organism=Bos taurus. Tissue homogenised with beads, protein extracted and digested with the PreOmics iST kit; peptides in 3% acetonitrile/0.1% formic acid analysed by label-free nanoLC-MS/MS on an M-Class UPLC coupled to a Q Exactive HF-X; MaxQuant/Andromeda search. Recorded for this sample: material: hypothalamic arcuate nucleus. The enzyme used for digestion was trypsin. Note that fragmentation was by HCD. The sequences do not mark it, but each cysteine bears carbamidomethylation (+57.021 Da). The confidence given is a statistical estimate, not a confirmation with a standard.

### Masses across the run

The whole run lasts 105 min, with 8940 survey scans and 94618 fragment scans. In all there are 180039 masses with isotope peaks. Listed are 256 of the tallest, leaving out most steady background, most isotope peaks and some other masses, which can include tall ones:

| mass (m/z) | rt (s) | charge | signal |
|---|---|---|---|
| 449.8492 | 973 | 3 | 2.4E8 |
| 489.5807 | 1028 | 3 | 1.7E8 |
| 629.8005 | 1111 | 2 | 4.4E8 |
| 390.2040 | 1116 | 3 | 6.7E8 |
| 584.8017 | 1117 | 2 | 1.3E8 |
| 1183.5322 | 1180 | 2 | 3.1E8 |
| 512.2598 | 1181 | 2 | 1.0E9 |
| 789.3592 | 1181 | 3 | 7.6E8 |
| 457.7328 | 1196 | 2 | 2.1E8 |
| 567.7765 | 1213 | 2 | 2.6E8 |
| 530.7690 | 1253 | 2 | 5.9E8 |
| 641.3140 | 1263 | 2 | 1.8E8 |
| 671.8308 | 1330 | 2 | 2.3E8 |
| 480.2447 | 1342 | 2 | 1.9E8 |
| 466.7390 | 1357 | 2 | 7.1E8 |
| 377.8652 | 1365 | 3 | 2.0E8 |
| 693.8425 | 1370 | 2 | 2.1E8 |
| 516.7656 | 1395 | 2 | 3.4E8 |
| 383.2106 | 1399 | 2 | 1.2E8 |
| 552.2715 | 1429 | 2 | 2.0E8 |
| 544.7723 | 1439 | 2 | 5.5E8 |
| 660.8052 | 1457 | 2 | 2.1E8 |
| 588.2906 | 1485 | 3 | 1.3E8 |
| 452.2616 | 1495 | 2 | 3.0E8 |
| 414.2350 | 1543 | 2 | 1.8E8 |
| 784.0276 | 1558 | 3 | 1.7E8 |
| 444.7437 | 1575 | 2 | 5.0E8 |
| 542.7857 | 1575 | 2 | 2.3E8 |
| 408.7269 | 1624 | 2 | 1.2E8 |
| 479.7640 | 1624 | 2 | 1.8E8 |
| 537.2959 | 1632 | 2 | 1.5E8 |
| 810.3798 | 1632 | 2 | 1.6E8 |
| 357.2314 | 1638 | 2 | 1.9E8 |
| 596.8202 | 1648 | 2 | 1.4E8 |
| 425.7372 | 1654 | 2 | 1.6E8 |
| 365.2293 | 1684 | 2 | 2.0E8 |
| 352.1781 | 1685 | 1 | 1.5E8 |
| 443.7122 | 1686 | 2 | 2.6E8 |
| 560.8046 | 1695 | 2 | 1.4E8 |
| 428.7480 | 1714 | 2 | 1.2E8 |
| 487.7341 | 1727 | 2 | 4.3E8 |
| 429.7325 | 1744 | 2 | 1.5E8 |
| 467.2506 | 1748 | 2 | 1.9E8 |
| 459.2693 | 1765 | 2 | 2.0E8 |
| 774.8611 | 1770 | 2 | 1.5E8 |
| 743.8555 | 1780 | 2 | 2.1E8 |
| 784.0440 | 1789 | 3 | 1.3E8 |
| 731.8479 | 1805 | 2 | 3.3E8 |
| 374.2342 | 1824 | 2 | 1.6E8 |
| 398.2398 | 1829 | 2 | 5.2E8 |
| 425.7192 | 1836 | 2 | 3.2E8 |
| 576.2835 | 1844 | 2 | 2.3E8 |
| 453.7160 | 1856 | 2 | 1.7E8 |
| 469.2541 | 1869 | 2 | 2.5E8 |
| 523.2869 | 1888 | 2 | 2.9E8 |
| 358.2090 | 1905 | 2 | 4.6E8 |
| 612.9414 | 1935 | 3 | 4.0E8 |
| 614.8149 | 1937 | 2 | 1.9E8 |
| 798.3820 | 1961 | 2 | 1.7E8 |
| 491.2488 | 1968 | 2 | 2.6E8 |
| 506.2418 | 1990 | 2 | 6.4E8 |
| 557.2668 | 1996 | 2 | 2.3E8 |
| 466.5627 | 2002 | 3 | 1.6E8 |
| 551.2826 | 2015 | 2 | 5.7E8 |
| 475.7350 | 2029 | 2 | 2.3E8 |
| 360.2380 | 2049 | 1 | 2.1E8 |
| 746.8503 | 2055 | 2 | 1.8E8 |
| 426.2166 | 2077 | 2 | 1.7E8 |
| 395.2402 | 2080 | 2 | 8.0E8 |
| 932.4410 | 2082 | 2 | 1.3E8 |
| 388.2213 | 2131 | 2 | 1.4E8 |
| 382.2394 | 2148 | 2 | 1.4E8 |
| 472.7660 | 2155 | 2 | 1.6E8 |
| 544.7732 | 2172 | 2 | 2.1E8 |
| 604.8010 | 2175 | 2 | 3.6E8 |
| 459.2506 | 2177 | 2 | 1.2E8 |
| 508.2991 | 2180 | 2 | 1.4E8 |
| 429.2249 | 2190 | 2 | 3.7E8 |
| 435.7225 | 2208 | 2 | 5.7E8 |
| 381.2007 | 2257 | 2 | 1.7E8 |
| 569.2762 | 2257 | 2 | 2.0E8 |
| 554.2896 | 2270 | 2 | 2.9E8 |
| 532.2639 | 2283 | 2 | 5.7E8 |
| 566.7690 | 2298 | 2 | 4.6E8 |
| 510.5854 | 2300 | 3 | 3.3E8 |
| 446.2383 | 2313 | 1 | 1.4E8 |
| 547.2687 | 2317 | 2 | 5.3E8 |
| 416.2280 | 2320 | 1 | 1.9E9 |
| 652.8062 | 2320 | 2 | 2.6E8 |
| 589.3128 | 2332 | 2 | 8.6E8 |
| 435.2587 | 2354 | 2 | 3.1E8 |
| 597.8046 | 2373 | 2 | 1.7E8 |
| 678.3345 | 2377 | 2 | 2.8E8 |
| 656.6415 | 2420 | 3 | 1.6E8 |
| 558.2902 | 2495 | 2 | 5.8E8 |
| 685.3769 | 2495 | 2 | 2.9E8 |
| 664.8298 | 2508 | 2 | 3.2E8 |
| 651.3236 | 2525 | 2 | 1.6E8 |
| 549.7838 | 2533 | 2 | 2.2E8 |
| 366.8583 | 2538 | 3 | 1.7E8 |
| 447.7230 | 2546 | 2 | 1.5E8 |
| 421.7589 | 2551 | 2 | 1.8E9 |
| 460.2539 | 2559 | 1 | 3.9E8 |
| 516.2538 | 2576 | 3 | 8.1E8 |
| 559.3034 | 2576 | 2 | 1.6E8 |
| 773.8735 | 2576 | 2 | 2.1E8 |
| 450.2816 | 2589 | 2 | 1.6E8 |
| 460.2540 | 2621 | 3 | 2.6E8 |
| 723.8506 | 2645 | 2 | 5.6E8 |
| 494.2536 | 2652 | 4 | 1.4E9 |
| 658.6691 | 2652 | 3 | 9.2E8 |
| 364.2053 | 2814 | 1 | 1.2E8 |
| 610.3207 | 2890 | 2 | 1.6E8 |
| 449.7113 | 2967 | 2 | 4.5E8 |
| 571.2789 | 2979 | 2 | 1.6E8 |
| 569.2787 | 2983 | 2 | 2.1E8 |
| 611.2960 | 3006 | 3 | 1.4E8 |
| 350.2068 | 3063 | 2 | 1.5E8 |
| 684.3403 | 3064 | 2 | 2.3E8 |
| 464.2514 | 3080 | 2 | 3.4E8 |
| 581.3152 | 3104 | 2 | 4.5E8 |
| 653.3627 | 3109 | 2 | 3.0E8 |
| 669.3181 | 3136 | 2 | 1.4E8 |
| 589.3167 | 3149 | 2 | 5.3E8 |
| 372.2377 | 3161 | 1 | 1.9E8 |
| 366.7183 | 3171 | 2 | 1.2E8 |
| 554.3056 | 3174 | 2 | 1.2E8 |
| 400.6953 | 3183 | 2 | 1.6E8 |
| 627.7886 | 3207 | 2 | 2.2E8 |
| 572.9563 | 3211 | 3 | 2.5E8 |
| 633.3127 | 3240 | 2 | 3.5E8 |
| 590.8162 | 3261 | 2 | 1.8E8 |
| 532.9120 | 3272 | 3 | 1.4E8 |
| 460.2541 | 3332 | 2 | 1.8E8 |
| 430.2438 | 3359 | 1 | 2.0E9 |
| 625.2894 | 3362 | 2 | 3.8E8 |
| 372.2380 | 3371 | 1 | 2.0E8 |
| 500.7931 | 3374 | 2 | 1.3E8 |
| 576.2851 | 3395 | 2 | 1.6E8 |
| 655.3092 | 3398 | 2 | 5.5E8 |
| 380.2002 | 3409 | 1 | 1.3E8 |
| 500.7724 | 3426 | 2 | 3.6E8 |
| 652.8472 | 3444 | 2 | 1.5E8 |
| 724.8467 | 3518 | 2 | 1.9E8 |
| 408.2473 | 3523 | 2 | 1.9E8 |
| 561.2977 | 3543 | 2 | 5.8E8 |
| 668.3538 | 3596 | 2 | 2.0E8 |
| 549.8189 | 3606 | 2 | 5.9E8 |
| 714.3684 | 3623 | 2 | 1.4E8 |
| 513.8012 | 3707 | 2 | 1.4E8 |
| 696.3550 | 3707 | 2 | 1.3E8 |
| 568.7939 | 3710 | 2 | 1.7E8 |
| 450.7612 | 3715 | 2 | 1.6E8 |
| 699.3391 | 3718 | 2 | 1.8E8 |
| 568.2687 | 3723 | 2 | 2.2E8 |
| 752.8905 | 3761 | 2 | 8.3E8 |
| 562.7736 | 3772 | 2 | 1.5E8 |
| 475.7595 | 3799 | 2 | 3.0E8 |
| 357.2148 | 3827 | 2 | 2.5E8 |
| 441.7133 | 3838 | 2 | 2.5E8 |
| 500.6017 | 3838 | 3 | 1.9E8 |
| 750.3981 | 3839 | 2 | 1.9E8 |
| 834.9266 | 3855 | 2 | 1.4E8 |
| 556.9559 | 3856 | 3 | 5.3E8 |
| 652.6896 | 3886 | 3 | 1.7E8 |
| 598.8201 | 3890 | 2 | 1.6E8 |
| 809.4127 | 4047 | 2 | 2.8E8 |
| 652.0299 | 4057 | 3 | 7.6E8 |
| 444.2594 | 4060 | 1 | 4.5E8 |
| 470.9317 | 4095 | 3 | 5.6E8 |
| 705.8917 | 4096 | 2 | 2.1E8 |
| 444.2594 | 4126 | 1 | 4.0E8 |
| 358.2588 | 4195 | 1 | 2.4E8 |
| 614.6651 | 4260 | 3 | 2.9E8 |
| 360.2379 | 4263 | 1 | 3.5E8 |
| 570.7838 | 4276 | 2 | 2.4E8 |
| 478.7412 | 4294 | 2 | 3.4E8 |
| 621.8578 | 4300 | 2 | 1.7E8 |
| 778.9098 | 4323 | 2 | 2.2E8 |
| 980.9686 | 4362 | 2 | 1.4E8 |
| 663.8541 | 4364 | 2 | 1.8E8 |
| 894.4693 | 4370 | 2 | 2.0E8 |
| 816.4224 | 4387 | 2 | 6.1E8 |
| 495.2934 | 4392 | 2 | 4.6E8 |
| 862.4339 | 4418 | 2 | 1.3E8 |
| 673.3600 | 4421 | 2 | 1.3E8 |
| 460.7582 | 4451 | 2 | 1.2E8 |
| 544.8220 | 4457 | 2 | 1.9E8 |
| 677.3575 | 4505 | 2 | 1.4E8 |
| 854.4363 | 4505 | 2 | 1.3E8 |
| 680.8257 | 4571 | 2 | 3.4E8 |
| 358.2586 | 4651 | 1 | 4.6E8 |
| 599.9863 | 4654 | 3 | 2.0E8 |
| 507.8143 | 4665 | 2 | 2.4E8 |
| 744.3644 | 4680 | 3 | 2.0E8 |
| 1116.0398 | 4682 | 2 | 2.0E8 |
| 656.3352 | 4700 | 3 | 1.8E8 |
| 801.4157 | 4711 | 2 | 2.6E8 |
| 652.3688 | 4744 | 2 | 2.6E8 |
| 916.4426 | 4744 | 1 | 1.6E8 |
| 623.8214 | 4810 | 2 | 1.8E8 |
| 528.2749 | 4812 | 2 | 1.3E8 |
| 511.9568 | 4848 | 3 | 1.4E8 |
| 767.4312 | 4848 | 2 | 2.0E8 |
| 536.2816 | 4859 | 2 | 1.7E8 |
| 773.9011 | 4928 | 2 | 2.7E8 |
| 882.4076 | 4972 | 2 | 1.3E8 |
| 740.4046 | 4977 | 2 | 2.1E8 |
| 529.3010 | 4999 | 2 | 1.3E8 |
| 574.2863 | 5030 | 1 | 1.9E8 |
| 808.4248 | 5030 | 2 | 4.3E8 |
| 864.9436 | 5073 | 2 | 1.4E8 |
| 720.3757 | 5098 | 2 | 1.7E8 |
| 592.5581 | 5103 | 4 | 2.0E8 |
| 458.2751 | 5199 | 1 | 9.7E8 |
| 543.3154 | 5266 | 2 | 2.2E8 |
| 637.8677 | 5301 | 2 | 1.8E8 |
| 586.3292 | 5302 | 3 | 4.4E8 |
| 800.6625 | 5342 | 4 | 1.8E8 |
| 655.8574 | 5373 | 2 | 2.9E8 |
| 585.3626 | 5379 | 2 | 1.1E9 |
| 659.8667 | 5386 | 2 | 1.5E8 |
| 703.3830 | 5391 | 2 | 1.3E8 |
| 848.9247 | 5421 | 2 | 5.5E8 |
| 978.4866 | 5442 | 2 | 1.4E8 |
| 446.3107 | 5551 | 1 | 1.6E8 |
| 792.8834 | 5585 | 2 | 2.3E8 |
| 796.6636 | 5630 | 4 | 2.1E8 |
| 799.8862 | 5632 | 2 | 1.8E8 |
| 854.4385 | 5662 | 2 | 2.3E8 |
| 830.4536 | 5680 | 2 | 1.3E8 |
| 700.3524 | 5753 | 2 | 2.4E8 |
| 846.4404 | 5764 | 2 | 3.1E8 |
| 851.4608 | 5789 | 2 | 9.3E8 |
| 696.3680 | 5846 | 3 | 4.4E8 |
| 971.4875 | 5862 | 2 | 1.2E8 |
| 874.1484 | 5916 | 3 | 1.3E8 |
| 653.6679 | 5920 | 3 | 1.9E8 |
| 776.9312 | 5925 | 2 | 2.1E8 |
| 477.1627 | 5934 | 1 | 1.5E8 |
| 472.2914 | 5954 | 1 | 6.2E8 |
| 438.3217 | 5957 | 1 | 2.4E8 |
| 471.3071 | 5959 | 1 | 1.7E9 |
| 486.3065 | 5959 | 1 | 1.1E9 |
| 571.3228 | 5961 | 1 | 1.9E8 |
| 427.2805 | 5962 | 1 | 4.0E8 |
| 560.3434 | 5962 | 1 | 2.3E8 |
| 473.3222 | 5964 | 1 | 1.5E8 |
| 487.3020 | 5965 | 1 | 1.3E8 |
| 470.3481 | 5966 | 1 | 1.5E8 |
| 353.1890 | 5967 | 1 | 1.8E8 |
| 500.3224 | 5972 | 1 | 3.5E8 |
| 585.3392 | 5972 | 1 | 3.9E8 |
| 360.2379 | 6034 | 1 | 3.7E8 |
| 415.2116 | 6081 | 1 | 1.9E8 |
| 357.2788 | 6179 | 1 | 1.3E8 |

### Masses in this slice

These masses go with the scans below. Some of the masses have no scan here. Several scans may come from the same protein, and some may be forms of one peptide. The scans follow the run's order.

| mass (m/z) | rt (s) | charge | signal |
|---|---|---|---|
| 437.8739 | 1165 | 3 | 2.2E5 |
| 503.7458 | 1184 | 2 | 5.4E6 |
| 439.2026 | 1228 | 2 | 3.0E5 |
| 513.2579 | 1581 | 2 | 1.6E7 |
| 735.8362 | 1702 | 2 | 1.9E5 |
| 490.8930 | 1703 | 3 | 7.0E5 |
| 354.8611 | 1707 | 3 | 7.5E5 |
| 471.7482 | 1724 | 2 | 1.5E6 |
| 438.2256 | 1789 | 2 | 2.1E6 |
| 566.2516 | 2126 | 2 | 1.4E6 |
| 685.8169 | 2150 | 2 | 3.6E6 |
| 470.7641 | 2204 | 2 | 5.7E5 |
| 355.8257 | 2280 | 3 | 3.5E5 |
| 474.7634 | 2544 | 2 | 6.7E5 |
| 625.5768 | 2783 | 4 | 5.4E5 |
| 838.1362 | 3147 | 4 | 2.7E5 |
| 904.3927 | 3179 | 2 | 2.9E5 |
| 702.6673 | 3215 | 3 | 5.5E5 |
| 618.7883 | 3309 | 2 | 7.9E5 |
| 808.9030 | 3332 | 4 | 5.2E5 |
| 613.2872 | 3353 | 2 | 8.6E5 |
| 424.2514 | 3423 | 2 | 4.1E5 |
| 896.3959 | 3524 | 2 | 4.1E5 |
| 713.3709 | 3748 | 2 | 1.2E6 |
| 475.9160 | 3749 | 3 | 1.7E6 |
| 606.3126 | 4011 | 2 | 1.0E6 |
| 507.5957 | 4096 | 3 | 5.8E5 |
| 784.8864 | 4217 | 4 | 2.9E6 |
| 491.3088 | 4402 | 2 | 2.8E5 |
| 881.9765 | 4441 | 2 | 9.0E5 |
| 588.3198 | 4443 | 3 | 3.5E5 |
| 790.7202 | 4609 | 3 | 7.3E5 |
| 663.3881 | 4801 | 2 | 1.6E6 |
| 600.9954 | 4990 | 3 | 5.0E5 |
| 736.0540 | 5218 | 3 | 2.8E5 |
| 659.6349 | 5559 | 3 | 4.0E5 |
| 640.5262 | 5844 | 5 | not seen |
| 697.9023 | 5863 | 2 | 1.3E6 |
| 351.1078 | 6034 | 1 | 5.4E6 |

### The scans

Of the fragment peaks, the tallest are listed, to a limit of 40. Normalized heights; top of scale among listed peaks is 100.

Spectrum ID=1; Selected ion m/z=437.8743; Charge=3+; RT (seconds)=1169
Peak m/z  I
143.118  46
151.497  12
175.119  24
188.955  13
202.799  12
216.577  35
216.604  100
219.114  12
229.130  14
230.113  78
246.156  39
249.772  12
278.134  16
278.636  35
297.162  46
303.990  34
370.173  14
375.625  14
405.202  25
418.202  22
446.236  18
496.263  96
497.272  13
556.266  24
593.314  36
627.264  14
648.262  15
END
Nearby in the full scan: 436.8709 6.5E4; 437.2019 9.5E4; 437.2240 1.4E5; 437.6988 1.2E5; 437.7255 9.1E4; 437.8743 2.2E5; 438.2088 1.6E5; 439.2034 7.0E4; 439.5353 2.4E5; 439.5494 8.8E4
Assignments: 175.119: y1; 297.162: y5++; 370.173: int. PGSGA; 496.263: y4; 593.314: y5; 648.262: b7
Rank 1: YPGSGADAPPSHR
Probability correct: 90%
Source protein: BRISC complex subunit Abraxas 2 (ABRAXAS2, A6QLR3)

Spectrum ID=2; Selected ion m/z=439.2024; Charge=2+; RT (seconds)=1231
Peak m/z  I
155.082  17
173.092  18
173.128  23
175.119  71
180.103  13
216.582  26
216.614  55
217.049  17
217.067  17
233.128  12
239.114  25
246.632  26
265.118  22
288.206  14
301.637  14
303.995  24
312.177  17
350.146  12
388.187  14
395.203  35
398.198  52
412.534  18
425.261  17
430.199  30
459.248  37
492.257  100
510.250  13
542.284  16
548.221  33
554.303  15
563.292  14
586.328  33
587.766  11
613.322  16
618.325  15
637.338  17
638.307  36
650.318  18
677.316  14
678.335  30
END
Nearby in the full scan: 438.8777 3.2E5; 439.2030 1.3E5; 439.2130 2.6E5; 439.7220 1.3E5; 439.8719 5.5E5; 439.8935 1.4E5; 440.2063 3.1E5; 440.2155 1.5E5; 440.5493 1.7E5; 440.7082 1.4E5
Assignments: no assignments
Rank 1: none found

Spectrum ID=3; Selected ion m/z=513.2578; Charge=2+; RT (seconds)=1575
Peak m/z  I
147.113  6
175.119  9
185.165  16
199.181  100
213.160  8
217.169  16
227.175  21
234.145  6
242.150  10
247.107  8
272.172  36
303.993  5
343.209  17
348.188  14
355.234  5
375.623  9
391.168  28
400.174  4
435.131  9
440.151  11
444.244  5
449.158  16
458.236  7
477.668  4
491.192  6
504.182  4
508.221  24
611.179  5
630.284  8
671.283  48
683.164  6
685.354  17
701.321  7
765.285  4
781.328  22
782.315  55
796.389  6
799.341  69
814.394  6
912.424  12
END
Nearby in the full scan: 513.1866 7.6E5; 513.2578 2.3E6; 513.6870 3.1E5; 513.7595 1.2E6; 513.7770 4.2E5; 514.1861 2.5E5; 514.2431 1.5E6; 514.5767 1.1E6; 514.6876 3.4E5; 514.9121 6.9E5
Assignments: 147.113: y1; 199.181: a2; 227.175: b2; 234.145: y2; 242.150: int. IQ; 348.188: y3; 355.234: b3; 391.168: y6-H2O++; 400.174: y6++; 491.192: y4-NH3; 508.221: y4; 671.283: y5; 781.328: y6-H2O; 782.315: y6-NH3; 799.341: y6; 912.424: y7
Rank 1: LIQYCNSK
Probability correct: 99%
Source protein: Aldo-keto reductase family 1 member B1 (AKR1B1, P16116)

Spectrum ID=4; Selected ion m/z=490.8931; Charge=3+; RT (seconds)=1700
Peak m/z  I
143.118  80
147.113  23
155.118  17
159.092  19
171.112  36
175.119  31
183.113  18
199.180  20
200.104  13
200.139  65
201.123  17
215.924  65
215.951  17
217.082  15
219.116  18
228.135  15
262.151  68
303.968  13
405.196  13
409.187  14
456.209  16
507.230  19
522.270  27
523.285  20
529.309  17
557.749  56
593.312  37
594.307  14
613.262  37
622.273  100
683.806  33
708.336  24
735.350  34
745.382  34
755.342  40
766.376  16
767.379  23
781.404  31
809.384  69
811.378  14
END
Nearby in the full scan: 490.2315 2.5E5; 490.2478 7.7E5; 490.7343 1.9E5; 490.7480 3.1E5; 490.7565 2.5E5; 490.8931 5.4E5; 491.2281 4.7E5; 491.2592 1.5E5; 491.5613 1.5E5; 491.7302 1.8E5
Assignments: 175.119: y1; 200.139: a2; 228.135: b2; 507.230: y7++; 557.749: y8++; 613.262: y9-H2O++; 622.273: y9++
Rank 1: NLETYCEETRR
Probability correct: 90%
Source protein: Leucine--tRNA ligase, cytoplasmic (LARS1, A0A3S5ZPT9)

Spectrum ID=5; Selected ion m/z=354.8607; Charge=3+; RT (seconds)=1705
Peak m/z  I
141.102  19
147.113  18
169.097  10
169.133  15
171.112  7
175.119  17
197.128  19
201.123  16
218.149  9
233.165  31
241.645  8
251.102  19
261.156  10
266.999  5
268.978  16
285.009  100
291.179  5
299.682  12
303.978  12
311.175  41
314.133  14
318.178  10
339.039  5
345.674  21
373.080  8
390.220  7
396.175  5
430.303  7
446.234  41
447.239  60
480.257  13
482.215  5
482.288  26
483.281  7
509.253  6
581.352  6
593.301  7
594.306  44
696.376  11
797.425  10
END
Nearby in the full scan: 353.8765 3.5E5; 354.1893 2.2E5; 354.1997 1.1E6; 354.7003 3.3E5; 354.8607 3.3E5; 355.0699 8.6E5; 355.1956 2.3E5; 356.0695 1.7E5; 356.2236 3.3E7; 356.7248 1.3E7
Assignments: 141.102: a2; 169.097: b2; 175.119: y1; 241.645: y4++; 291.179: y5++; 482.288: y4; 581.352: y5; 696.376: y6; 797.425: y7
Rank 1: PAPTDVGLHR
Probability correct: 99%
Source protein: Protocadherin 9 (PCDH9, F1MMW5)

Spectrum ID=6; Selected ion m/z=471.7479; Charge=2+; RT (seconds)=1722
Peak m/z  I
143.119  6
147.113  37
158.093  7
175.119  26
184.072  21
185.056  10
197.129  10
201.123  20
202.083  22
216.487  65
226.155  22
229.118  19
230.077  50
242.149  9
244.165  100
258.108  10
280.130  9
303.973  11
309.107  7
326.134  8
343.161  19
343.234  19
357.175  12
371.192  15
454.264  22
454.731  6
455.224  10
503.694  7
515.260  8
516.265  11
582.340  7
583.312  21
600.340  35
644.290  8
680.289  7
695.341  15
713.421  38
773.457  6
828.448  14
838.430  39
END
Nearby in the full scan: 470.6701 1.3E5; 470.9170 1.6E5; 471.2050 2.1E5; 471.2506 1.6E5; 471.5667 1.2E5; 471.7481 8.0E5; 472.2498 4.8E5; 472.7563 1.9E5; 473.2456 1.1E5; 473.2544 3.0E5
Assignments: 147.113: y1; 197.129: int. VP; 201.123: int. DL-CO; 202.083: a2; 226.155: y2-H2O; 229.118: int. DL; 230.077: b2; 242.149: int. LQ; 244.165: y2; 258.108: int. QE; 326.134: b3-NH3; 343.161: b3; 343.234: y3; 357.175: int. DLQ; 371.192: int. LQE; 454.264: y4-H2O; 583.312: y5-NH3; 600.340: y5; 713.421: y6; 828.448: y7
Rank 1: NDLQEVPK
Probability correct: 99%
Source protein: Spartin (SPART, A0JNJ3)

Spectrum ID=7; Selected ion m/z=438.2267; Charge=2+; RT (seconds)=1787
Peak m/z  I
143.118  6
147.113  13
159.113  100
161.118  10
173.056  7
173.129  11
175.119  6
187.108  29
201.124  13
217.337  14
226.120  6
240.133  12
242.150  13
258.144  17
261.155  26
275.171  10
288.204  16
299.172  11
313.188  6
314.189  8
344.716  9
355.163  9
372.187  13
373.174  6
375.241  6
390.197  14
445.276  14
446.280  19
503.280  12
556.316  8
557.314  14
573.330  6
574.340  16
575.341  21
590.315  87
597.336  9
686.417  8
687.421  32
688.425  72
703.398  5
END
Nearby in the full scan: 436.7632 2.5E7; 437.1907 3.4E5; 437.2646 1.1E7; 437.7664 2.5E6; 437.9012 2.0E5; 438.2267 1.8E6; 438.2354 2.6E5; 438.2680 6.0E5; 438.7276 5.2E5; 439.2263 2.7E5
Assignments: 147.113: y1; 173.056: b2; 258.144: a3; 261.155: y2; 355.163: b4-H2O; 372.187: y3-H2O; 373.174: b4; 390.197: y3; 503.280: y4; 590.315: y5; 703.398: y6
Rank 1: DGISIENK
Probability correct: 99%
Source protein: Peptidyl-prolyl cis-trans isomerase FKBP9 (FKBP9, Q2KJC8)

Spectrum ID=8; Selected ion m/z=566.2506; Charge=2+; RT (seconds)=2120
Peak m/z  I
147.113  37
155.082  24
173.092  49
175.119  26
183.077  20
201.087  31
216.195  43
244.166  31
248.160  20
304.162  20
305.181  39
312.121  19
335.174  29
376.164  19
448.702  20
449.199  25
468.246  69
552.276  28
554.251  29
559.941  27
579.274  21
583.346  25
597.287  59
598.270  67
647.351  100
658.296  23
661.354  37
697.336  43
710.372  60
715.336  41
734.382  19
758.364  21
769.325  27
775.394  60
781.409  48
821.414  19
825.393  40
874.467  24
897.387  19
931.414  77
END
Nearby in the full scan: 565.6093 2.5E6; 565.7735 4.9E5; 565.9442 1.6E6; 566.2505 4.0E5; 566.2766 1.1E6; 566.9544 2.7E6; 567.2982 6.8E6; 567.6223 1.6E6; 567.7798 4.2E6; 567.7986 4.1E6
Assignments: 173.092: a2; 175.119: y1; 183.077: b2-H2O; 201.087: b2; 304.162: y2; 552.276: y4; 697.336: y5-H2O; 715.336: y5; 931.414: y7
Rank 1: AESEYTFER
Probability correct: 99%
Source protein: FERM, ARHGEF and pleckstrin domain-containing protein 1 (FARP1, A0ABI0P3S2)
Probable co-eluting peptide: QGTFHSQQALEYGTK, 3+, precursor 565.61. Ions: 147.113: y1; 248.160: y2; 305.181: y3; 468.246: y4; 597.287: y5; 658.296: b6; 710.372: y6; 781.409: y7

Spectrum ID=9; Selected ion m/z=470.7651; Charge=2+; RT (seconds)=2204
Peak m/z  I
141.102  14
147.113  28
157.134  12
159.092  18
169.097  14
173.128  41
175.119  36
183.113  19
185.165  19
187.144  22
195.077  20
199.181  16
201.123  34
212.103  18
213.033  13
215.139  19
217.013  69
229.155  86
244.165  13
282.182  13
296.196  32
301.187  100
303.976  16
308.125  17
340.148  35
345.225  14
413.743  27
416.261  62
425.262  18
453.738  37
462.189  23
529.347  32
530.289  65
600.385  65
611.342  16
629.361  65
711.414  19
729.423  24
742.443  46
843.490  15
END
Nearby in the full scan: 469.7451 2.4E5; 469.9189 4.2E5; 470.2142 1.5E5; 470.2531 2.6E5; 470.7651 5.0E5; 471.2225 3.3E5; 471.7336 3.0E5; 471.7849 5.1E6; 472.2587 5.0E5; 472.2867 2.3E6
Assignments: 175.119: y1; 195.077: b2-NH3; 212.103: b2; 345.225: y3; 413.743: y8++; 416.261: y4; 529.347: y5; 600.385: y6; 711.414: y7-H2O; 729.423: y7
Rank 1: NPEALAAVR
Probability correct: 99%
Source protein: Prostacyclin synthase (PTGIS, Q29626)

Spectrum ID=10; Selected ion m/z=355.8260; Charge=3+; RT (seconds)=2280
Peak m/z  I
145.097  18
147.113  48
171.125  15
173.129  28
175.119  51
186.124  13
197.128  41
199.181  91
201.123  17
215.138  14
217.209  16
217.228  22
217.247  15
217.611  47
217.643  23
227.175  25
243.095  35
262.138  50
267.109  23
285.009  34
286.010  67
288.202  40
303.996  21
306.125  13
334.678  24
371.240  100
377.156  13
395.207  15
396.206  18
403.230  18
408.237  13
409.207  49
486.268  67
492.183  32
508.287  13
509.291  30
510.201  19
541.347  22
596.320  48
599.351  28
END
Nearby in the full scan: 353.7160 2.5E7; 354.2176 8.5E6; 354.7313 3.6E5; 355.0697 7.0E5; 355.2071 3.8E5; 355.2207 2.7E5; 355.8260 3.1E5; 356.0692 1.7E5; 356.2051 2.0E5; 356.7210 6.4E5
Assignments: 147.113: y1; 262.138: y2; 267.109: b2; 306.125: b3-H2O; 377.156: b4-H2O; 409.207: y3; 492.183: b5-H2O; 510.201: b5
Rank 1: EHGADFFDK
Probability correct: 99%
Source protein: BRISC complex subunit Abraxas 2 (ABRAXAS2, A6QLR3)

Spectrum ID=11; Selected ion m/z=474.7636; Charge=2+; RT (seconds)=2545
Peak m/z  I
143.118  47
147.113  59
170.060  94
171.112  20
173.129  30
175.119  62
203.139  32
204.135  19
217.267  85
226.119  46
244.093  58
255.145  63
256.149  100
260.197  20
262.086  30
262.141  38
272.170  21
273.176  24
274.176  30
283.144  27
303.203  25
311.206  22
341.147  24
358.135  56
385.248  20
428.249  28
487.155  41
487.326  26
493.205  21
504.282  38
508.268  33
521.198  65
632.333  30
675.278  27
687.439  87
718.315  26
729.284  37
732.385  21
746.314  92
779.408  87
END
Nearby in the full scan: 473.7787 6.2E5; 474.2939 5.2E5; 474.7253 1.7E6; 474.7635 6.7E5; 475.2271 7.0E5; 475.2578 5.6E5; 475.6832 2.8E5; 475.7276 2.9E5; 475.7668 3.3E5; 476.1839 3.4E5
Assignments: 147.113: y1; 204.135: y2; 262.086: b2; 303.203: y3; 487.326: y5; 687.439: y7
Rank 1: TCSIALVGK
Probability correct: 90%
Source protein: CTP synthase 2 (CTPS2, Q1RMS2)

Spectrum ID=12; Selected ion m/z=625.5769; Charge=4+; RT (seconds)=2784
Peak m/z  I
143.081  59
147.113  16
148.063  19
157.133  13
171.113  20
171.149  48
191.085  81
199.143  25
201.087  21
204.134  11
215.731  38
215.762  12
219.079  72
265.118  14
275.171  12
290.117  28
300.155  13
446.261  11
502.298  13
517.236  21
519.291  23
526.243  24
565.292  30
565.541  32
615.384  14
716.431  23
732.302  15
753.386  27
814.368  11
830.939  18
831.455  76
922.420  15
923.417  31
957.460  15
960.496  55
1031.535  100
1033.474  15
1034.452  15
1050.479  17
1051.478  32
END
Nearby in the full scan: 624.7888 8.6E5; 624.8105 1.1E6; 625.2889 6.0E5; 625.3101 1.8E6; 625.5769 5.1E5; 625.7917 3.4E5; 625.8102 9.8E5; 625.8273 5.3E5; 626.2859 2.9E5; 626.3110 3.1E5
Assignments: 147.113: y1; 171.113: b2; 204.134: y2; 565.292: y22++++; 565.541: y22++++ M+1; 753.386: y22+++; 830.939: y16++
Rank 1: LGAPENSGISTLEHGQKPPPTPSGK
Probability correct: 60%
Source protein: FERM, ARHGEF and pleckstrin domain-containing protein 1 (FARP1, A0ABI0P3S2), if the peptide is right

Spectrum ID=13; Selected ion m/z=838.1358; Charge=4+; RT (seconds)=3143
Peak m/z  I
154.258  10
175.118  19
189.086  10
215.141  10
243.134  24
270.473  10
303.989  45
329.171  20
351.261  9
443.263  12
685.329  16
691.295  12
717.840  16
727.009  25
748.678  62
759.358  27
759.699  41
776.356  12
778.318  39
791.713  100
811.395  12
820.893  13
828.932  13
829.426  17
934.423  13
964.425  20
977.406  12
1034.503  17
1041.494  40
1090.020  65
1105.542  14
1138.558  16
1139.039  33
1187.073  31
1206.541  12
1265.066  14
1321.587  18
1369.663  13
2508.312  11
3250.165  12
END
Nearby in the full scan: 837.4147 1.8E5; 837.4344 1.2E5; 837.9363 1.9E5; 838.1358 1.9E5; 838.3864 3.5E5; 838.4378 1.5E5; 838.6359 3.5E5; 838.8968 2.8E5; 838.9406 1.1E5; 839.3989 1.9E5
Assignments: 175.118: y1; 189.086: b2; 215.141: int. TL; 685.329: y12++; 727.009: y19+++; 759.358: y20+++; 759.699: y20+++ M+1; 791.713: y21+++; 977.406: b10; 1041.494: y18++; 1090.020: y19++; 1138.558: y20++; 1187.073: y21++; 1369.663: y12
Rank 1: STLGDTEASDPPPPYSDLHPNNQESTLSHSR
Probability correct: 60%
Source protein: BRISC complex subunit Abraxas 2 (ABRAXAS2, A6QLR3), if the peptide is right

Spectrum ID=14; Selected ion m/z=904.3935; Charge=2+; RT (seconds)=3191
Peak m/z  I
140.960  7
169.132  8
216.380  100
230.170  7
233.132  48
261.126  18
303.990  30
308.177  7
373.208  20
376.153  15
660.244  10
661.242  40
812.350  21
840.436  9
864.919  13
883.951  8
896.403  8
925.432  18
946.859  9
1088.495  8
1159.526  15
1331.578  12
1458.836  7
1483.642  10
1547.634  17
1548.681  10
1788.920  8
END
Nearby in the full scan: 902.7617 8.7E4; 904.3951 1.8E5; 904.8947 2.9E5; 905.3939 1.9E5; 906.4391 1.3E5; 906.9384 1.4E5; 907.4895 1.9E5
Assignments: 233.132: a2; 261.126: b2; 373.208: y3; 376.153: b3; 812.350: y6; 925.432: y7; 1088.495: y8; 1159.526: y9; 1331.578: y11; 1547.634: y13
Rank 1: M(ox)IDTGDAYIYM(ox)EPEK
Probability correct: 99%
Source protein: Leucine--tRNA ligase, cytoplasmic (LARS1, A0A3S5ZPT9)

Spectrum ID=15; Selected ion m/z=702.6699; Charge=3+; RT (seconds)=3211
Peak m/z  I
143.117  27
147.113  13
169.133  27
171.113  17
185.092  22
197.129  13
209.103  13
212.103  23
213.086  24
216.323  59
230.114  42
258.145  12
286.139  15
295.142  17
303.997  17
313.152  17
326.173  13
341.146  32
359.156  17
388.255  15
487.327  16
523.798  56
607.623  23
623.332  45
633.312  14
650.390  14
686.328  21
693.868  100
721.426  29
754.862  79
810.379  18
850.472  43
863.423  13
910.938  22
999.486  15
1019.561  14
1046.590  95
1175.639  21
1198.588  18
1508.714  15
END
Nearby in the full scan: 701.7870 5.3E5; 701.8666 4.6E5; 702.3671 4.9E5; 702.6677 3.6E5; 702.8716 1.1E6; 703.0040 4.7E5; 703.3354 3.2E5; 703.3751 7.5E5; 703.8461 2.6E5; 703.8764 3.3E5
Assignments: 143.117: a2; 171.113: b2; 258.145: a3; 286.139: b3; 607.623: y17+++; 633.312: y5; 754.862: y14++; 910.938: y17++; 1508.714: y14
Rank 1: AVDPSQPDSAGYTALHYASR
Probability correct: 90%
Source protein: Ankyrin repeat domain-containing protein 39 (ANKRD39, Q0P5B9)

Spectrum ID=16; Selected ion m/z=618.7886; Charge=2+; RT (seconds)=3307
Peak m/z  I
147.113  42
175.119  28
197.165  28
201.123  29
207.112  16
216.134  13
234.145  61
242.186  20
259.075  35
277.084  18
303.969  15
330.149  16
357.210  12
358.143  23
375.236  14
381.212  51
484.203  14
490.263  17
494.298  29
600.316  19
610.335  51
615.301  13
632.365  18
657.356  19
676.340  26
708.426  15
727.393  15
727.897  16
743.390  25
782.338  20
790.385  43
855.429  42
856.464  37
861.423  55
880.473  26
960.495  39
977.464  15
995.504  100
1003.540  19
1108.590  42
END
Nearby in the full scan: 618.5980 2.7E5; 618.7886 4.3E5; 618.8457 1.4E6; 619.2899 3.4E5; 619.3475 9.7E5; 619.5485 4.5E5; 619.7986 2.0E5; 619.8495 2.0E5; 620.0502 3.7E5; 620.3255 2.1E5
Assignments: 175.119: y1; 259.075: b2-H2O; 277.084: b2; 358.143: b3-H2O; 375.236: y3; 490.263: y4; 676.340: y5; 790.385: y6; 861.423: y7; 960.495: y8
Rank 1: EM(ox)VANWDSLR
Probability correct: 99%
Source protein: Leucine--tRNA ligase, cytoplasmic (LARS1, A0A3S5ZPT9)
Probable co-eluting peptide: KIDGDTIIFSK, 2+, precursor 618.85. Ions: 147.113: y1; 234.145: y2; 242.186: b2; 381.212: y3; 494.298: y4; 708.426: y6; 743.390: b7; 880.473: y8; 995.504: y9; 1108.590: y10

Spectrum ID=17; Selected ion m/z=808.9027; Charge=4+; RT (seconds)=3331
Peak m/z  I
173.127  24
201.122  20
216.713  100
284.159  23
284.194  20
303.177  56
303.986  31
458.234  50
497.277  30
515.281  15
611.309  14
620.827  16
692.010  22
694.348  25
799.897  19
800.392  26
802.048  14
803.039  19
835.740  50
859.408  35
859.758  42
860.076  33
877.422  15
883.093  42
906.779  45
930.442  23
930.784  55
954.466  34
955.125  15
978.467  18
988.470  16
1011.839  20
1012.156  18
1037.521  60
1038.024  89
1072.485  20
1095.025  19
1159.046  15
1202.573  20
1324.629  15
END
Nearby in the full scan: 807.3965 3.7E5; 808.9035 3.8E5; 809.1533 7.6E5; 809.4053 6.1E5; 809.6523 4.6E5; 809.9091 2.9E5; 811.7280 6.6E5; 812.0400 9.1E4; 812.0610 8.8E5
Assignments: 173.127: a2; 201.122: b2; 284.159: b3-H2O; 303.177: y2; 497.277: b6-H2O; 515.281: b6; 611.309: y11-H2O++; 692.010: y18+++; 802.048: y21+++; 835.740: y22+++; 859.408: y23+++; 883.093: y24+++; 906.779: y25+++; 930.442: y26+++; 930.784: y26+++ M+1; 988.470: b20-H2O++; 1037.521: y18++; 1038.024: y18++ M+1; 1095.025: y19++; 1159.046: y20++; 1202.573: y21++
Rank 1: VTTAAAAAATSQDPEQHLTELREPAPGTN(deam)QR
Probability correct: 85%
Source protein: COP9 signalosome subunit 7A (COPS7A, A0AAA9SGI8)

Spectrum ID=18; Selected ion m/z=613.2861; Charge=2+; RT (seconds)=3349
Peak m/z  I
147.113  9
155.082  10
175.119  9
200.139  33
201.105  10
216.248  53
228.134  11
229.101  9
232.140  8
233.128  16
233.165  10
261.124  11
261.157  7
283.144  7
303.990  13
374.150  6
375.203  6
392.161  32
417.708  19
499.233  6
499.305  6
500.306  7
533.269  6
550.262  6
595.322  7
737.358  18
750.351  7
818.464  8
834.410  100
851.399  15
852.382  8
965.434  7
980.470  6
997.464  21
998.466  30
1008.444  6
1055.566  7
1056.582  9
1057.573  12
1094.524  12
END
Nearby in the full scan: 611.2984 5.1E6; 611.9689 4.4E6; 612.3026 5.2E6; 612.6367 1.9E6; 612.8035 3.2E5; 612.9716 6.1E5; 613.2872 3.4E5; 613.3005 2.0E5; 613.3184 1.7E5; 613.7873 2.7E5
Assignments: 155.082: int. PG; 175.119: y1; 201.105: a2; 229.101: b2; 232.140: y2; 233.128: int. PY-CO; 261.124: int. PY; 374.150: b3-H2O; 392.161: b3; 417.708: y8++; 499.233: y9++; 533.269: y5; 737.358: y7; 834.410: y8; 997.464: y9; 1094.524: y10
Rank 1: MPYPGFTAEGR
Probability correct: 99%
Source protein: BRISC complex subunit Abraxas 2 (ABRAXAS2, A6QLR3)

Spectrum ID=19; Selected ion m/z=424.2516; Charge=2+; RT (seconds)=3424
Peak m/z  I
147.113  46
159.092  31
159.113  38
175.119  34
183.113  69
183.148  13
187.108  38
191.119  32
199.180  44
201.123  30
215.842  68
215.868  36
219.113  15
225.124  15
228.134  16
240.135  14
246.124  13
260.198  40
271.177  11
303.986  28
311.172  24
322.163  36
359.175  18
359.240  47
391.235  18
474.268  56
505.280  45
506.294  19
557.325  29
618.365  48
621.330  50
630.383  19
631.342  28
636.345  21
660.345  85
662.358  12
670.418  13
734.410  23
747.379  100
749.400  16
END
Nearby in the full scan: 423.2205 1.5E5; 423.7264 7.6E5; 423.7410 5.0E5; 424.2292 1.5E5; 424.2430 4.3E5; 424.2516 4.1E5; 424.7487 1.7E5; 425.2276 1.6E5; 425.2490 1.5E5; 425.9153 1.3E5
Assignments: 147.113: y1; 199.180: a2; 260.198: y2; 311.172: y5++; 506.294: y4; 621.330: y5; 670.418: y6-CH4SO; 734.410: y6
Rank 1: ILDVM(ox)LK
Probability correct: 99%
Source protein: Coiled-coil domain containing 134 (CCDC134, E1BFW1)
Probable co-eluting peptide: VSWDALR, 2+, precursor 423.73. Ions: 175.119: y1; 187.108: b2; 359.240: y3; 474.268: y4; 660.345: y5; 747.379: y6

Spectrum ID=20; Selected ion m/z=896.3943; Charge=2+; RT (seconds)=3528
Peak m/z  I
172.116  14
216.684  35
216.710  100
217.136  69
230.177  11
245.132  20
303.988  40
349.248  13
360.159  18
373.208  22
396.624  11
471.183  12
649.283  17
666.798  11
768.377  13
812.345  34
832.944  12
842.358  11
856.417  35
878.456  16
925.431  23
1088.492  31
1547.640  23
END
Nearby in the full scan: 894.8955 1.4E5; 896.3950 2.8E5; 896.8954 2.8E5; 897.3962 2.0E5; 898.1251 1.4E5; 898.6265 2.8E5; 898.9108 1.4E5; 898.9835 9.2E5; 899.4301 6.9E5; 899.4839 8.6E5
Relative to scan 14, this peptide measures about 16.00 Da lighter. Shared peaks include scan 14's y3, y6, y7, y8 and y13. Shifted by that mass: that scan's b2 to 245.132, b3 to 360.159.
Assignments: 217.136: a2; 245.132: b2; 360.159: b3; 373.208: y3; 649.283: y5; 812.345: y6; 925.431: y7; 1088.492: y8; 1547.640: y13
Rank 1: MIDTGDAYIYM(ox)EPEK
Probability correct: 99%
Source protein: Leucine--tRNA ligase, cytoplasmic (LARS1, A0A3S5ZPT9)

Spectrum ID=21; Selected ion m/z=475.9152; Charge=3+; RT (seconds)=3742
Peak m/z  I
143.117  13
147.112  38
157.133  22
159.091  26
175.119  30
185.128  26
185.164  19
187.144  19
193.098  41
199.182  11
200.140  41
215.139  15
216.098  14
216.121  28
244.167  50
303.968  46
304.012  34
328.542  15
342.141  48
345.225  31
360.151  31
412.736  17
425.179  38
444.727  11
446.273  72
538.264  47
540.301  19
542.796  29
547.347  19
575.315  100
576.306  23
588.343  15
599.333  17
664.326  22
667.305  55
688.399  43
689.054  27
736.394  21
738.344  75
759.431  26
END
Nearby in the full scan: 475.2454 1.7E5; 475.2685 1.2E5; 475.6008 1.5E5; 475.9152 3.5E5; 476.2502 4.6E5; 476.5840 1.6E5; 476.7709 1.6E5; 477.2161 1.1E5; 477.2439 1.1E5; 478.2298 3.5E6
Assignments: 157.133: int. AL-CO; 175.119: y1; 185.128: int. AL; 345.225: y3; 425.179: b4; 446.273: y4; 538.264: b5; 575.315: y5; 667.305: b6; 688.399: y6; 738.344: b7; 759.431: y7
Rank 1: HSEALEALETGIR
Probability correct: 99%
Source protein: FERM, ARHGEF and pleckstrin domain-containing protein 1 (FARP1, A0ABI0P3S2)

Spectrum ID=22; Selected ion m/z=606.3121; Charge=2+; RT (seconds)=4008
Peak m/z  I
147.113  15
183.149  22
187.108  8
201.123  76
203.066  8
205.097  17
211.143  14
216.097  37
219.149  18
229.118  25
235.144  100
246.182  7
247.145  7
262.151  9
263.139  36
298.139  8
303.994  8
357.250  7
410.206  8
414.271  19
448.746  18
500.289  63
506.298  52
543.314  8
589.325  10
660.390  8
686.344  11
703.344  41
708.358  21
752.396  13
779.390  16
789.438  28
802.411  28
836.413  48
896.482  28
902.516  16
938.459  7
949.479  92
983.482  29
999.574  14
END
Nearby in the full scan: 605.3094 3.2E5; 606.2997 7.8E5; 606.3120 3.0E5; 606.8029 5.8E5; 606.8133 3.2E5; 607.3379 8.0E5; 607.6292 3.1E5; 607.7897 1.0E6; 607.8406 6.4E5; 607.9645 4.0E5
Assignments: 147.113: y1; 235.144: a2; 263.139: b2; 357.250: y3; 410.206: b3; 414.271: y4; 543.314: y5; 703.344: y6; 802.411: y7; 949.479: y8
Rank 1: YVFVCEGPLK
Probability correct: 99%
Source protein: RAB7A interacting MON1-CCZ1 complex subunit 1 (RIMOC1, E1BBG4)

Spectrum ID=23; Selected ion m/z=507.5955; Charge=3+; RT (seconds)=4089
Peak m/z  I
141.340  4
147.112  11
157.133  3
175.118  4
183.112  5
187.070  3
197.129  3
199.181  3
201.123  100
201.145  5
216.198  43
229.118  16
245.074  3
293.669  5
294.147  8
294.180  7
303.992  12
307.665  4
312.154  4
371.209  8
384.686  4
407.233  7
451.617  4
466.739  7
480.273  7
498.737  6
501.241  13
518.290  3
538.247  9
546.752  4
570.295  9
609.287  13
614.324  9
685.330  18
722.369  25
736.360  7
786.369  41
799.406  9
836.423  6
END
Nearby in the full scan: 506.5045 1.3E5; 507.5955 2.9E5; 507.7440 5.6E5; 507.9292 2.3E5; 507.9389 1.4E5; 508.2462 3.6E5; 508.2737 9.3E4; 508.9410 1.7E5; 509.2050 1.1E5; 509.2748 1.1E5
Assignments: 147.112: y1; 294.180: y2; 307.665: b6++; 501.241: b5; 538.247: y4; 609.287: y5; 614.324: b6; 722.369: y6; 799.406: b8; 836.423: y7
Rank 1: TGRADIANLADEFK
Probability correct: 99%
Source protein: Aconitate hydratase, mitochondrial (ACO2, P20004)

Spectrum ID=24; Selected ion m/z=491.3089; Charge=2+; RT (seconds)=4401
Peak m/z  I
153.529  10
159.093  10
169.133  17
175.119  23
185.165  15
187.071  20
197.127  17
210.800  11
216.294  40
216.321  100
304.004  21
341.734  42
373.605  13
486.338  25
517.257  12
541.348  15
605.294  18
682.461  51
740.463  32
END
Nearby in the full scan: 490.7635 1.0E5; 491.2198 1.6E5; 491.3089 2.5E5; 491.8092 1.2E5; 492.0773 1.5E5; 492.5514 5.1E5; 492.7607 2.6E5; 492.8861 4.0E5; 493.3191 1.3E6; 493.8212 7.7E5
Assignments: 175.119: y1; 187.071: b2; 341.734: y6++; 486.338: y4; 682.461: y6
Rank 1: EGLPVVVIR
Probability correct: 98%
Source protein: Cytoplasmic tRNA 2-thiolation protein 2 (CTU2, Q3SZG9)

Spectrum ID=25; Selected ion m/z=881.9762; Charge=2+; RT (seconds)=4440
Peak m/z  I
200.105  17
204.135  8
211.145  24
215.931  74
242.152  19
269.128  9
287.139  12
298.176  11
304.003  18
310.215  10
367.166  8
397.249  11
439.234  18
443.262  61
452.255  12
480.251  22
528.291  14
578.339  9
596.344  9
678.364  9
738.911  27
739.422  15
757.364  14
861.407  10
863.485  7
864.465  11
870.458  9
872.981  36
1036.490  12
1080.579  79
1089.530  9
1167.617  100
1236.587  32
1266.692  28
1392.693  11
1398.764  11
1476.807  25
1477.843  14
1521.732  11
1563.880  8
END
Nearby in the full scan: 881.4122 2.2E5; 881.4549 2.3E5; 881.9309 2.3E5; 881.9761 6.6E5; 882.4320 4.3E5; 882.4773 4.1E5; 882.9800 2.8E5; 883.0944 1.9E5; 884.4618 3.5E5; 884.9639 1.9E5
Assignments: 200.105: b2; 211.145: int. PL; 269.128: b3-H2O; 287.139: b3; 298.176: int. SPL; 310.215: int. PLV; 367.166: b4-NH3; 397.249: int. SPLV; 480.251: b5-NH3; 528.291: y5; 578.339: b6-H2O; 596.344: b6; 738.911: y14++; 757.364: y7; 870.458: y8; 872.981: p-H2O++; 1080.579: y10; 1167.617: y11; 1266.692: y12; 1476.807: y14; 1563.880: y15
Rank 1: QASPLVSPLLNDQAGPR
Probability correct: 99%
Source protein: FERM, ARHGEF and pleckstrin domain-containing protein 1 (FARP1, A0ABI0P3S2)

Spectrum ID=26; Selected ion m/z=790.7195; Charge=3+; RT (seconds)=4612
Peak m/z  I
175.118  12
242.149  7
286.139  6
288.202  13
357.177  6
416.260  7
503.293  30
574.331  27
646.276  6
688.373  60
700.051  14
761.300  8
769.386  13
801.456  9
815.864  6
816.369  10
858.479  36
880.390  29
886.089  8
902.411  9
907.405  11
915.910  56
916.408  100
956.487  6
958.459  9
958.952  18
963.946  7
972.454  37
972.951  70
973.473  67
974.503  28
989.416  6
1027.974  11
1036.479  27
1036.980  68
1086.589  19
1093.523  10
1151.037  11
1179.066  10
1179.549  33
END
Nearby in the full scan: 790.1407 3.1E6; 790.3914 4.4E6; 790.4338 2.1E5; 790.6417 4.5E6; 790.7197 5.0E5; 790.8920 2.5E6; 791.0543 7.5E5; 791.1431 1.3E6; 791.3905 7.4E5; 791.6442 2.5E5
Assignments: 769.386: p-CH4SO+++
Rank 1: VAM(ox)SHFEPNEYIRYDLLEK
Probability correct: 55%
Alternatives: MNRTTPDQERAPASEPVWER - 5%
Different peptides fit this precursor.
Source protein: Aconitate hydratase, mitochondrial (ACO2, P20004), if the peptide is right

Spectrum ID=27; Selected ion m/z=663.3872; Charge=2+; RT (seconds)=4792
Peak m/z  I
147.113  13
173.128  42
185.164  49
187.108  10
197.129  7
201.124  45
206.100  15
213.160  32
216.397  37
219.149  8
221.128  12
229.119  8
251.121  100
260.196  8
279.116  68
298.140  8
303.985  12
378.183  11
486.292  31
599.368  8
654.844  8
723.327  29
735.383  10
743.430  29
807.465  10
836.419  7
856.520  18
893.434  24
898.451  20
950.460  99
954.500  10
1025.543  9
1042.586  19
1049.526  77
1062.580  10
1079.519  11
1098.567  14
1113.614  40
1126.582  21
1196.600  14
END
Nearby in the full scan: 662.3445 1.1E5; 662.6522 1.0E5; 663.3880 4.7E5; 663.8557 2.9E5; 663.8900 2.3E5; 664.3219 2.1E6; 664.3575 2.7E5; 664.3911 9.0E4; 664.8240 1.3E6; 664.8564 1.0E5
Assignments: 147.113: y1; 185.164: a2; 213.160: b2; 260.196: y2; 486.292: y4; 743.430: y7; 856.520: y8; 1025.543: y10-NH3; 1042.586: y10; 1113.614: y11
Rank 1: VIAGELGSLPELK
Probability correct: 99%
Source protein: Leucine--tRNA ligase, cytoplasmic (LARS1, A0A3S5ZPT9)
Probable co-eluting peptide: MFVGGLSWDTSK, 2+, precursor 664.32. Ions: 279.116: b2; 378.183: b3; 723.327: y6; 836.419: y7; 893.434: y8; 950.460: y9; 1049.526: y10; 1196.600: y11

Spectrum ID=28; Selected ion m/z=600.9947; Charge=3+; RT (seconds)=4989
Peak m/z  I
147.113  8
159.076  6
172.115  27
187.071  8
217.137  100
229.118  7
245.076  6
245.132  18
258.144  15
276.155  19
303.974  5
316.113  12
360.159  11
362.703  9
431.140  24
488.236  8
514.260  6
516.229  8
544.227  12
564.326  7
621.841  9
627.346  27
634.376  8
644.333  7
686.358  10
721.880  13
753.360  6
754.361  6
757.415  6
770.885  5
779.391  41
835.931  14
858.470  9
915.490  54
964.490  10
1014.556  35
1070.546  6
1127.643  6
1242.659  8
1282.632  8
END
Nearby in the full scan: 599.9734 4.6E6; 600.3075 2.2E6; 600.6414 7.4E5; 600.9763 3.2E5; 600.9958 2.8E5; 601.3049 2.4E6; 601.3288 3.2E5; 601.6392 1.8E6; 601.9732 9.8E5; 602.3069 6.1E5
Assignments: 147.113: y1; 362.703: b6++; 514.260: b4; 627.346: b5; 634.376: y6; 964.490: y10
Rank 1: ERLDLPIGDSASSLLSK
Probability correct: 90%
Source protein: CTP synthase 2 (CTPS2, Q1RMS2)
Probable co-eluting peptide: MLDAEDIVGTLRPDEK, 3+, precursor 601.31. Ions: 245.132: b2; 276.155: y2; 360.159: b3; 488.236: y4; 644.333: y5; 757.415: y6; 858.470: y7; 915.490: y8; 1014.556: y9; 1127.643: y10

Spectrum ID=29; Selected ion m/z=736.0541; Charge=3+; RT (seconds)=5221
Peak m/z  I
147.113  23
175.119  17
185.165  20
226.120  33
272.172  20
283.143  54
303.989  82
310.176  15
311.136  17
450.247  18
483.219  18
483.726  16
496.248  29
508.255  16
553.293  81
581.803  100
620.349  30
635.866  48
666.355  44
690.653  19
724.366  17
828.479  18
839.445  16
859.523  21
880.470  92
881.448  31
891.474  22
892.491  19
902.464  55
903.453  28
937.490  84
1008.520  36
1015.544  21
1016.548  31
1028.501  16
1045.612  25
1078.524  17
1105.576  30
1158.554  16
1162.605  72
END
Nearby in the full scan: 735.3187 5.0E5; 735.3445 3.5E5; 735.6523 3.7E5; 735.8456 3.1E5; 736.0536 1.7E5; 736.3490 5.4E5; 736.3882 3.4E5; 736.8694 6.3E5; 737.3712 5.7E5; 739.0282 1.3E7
Assignments: 147.113: y1; 483.219: b9++; 892.491: y17++; 902.464: y9; 1015.544: y10; 1078.524: b10
Rank 1: GHLDNISNNLLIGAINVEN(deam)GK
Probability correct: 30%
Alternatives: GHLDNISNNLLIGAIN(deam)VENGK - 10%
Localization is not certain.
Source protein: Aconitate hydratase, mitochondrial (ACO2, P20004), if the peptide is right

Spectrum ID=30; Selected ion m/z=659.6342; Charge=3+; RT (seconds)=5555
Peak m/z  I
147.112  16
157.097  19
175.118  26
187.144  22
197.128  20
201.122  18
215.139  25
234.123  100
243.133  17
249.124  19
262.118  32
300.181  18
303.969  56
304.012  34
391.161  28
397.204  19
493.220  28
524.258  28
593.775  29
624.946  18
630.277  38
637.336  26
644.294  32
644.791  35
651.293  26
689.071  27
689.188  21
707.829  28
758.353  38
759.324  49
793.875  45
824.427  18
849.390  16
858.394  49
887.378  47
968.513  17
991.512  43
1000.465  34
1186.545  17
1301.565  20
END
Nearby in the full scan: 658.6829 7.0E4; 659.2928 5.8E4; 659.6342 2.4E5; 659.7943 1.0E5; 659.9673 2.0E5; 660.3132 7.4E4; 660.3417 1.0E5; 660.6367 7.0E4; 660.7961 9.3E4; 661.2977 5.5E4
Assignments: 175.118: y1; 187.144: int. TL-CO; 197.128: int. TL-H2O; 215.139: int. TL; 234.123: a2; 262.118: b2; 391.161: b3; 493.220: y4; 593.775: y9++; 630.277: y5; 651.293: y10++; 707.829: y11++; 758.353: y12++; 759.324: y6; 793.875: y13++; 849.390: y14-H2O++; 887.378: y7; 1000.465: y8; 1186.545: y9; 1301.565: y10
Rank 1: NFEATLDWLQEHACSR
Probability correct: 99%
Source protein: Leucine--tRNA ligase, cytoplasmic (LARS1, A0A3S5ZPT9)

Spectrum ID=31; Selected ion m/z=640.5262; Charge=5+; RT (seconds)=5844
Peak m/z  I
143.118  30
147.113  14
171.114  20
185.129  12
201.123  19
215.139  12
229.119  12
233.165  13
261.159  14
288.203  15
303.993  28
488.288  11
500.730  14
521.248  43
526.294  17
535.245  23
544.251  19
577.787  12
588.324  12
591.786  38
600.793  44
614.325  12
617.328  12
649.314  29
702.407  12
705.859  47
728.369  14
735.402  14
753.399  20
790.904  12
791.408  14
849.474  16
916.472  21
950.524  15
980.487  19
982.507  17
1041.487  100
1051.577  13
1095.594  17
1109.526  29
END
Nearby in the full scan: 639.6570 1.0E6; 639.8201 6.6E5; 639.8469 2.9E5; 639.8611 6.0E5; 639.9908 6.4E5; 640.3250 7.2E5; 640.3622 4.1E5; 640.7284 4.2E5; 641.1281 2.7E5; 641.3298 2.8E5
Assignments: 143.118: int. LG-CO; 147.113: y1; 171.114: int. LG; 185.129: int. LA; 201.123: int. SL; 215.139: int. LT; 229.119: int. DI; 500.730: b9++; 521.248: y9++; 535.245: b10-H2O++; 544.251: b10++; 577.787: y10++; 591.786: b11-H2O++; 600.793: b11++; 649.314: b12++; 705.859: b13++; 753.399: b14-H2O++; 790.904: b15++; 791.408: b15++ M+1; 1041.487: y9
Rank 1: SHQDNHPLASLPLLGYSLTIPSESEDIHK
Probability correct: 90%
Source protein: FERM, ARHGEF and pleckstrin domain-containing protein 1 (FARP1, A0ABI0P3S2)

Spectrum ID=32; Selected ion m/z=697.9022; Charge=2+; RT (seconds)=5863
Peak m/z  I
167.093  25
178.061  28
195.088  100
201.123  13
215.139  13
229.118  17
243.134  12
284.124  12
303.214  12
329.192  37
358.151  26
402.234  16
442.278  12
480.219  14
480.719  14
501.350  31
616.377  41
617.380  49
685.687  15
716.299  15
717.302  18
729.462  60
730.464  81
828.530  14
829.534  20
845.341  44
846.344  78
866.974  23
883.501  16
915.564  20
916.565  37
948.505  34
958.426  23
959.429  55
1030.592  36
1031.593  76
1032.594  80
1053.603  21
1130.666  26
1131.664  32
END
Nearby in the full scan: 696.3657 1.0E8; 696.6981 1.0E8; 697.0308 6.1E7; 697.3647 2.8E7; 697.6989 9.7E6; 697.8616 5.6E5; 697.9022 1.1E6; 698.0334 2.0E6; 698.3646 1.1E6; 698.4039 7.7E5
Assignments: 201.123: a2; 229.118: b2; 329.192: y3; 442.278: y4; 883.501: y8; 1053.603: y10
Rank 1: DLIGIDNLVIPGR
Probability correct: 90%
Source protein: FERM, ARHGEF and pleckstrin domain-containing protein 1 (FARP1, A0ABI0P3S2)
Probable co-eluting peptide: GHYTEGAELVDSVLDVVRK, 3+, precursor 696.36. Ions: 195.088: b2; 303.214: y2; 358.151: b3; 501.350: y4; 616.377: y5; 716.299: b7; 729.462: y6; 828.530: y7; 845.341: b8; 915.564: y8; 958.426: b9; 1030.592: y9

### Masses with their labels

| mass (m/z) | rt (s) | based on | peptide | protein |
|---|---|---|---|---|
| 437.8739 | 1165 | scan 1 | YPGSGADAPPSHR | ABRAXAS2 |
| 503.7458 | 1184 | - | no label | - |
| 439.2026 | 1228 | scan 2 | no label | - |
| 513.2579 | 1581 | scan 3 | LIQYCNSK | AKR1B1 |
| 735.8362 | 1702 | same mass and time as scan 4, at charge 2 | NLETYCEETRR | LARS1 |
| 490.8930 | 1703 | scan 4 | NLETYCEETRR | LARS1 |
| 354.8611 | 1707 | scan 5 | PAPTDVGLHR | PCDH9 |
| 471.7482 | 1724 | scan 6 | NDLQEVPK | SPART |
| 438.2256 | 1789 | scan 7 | DGISIENK | FKBP9 |
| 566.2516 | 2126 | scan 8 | AESEYTFER | FARP1 |
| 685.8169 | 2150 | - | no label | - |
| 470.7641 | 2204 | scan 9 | NPEALAAVR | PTGIS |
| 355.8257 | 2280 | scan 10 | EHGADFFDK | ABRAXAS2 |
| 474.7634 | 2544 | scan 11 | TCSIALVGK | CTPS2 |
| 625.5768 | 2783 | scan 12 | LGAPENSGISTLEHGQKPPPTPSGK (uncertain) | FARP1, if the peptide is right |
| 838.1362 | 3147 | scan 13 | STLGDTEASDPPPPYSDLHPNNQESTLSHSR (uncertain) | ABRAXAS2, if the peptide is right |
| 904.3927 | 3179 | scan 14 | M(ox)IDTGDAYIYM(ox)EPEK | LARS1 |
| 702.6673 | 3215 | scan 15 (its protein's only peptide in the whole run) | AVDPSQPDSAGYTALHYASR | ANKRD39 (rests on one peptide) |
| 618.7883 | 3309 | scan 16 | EM(ox)VANWDSLR | LARS1 |
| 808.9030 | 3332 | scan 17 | VTTAAAAAATSQDPEQHLTELREPAPGTN(deam)QR | COPS7A |
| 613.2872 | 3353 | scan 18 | MPYPGFTAEGR | ABRAXAS2 |
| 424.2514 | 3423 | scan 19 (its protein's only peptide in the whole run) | ILDVM(ox)LK | CCDC134 (rests on one peptide) |
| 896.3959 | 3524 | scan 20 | MIDTGDAYIYM(ox)EPEK | LARS1 |
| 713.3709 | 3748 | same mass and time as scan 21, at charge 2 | HSEALEALETGIR | FARP1 |
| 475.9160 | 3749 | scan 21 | HSEALEALETGIR | FARP1 |
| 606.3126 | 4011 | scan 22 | YVFVCEGPLK | RIMOC1 |
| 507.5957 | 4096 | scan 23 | TGRADIANLADEFK | ACO2 |
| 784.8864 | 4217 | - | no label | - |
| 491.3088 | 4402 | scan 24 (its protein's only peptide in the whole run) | EGLPVVVIR | CTU2 (rests on one peptide) |
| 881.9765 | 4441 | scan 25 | QASPLVSPLLNDQAGPR | FARP1 |
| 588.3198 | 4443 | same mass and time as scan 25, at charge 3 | QASPLVSPLLNDQAGPR | FARP1 |
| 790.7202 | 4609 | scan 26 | VAM(ox)SHFEPNEYIRYDLLEK (uncertain) | ACO2, if the peptide is right |
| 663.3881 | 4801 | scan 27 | VIAGELGSLPELK | LARS1 |
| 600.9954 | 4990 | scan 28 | ERLDLPIGDSASSLLSK | CTPS2 |
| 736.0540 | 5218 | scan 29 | GHLDNISNNLLIGAINVEN(deam)GK (only a guess) | ACO2, if the peptide is right |
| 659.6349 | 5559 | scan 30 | NFEATLDWLQEHACSR | LARS1 |
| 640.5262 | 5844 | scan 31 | SHQDNHPLASLPLLGYSLTIPSESEDIHK | FARP1 |
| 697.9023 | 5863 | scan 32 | DLIGIDNLVIPGR | FARP1 |
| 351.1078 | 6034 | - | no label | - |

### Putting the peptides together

- Scans 1, 10 and 18: 3 peptides of BRISC complex subunit Abraxas 2 (ABRAXAS2, A6QLR3). These scans cover residues 191-199, 283-293 and 351-363 of its 409 residues. Scan 13 may belong here too.
- Scans 4, 14, 16, 20, 27 and 30: 5 peptides of Leucine--tRNA ligase, cytoplasmic (LARS1, A0A3S5ZPT9). These scans cover residues 498-512, 549-575, 776-785 and 971-983 of its 1176 residues.
- Scans 8, 21, 25, 31 and 32: 5 peptides of FERM, ARHGEF and pleckstrin domain-containing protein 1 (FARP1, A0ABI0P3S2). These scans cover residues 509-525, 646-658, 748-760, 985-1013 and 1030-1038 of its 1064 residues. Scan 12 may belong here too.
- Scans 11 and 28: 2 peptides of CTP synthase 2 (CTPS2, Q1RMS2). These scans cover residues 268-284 and 298-306 of its 586 residues.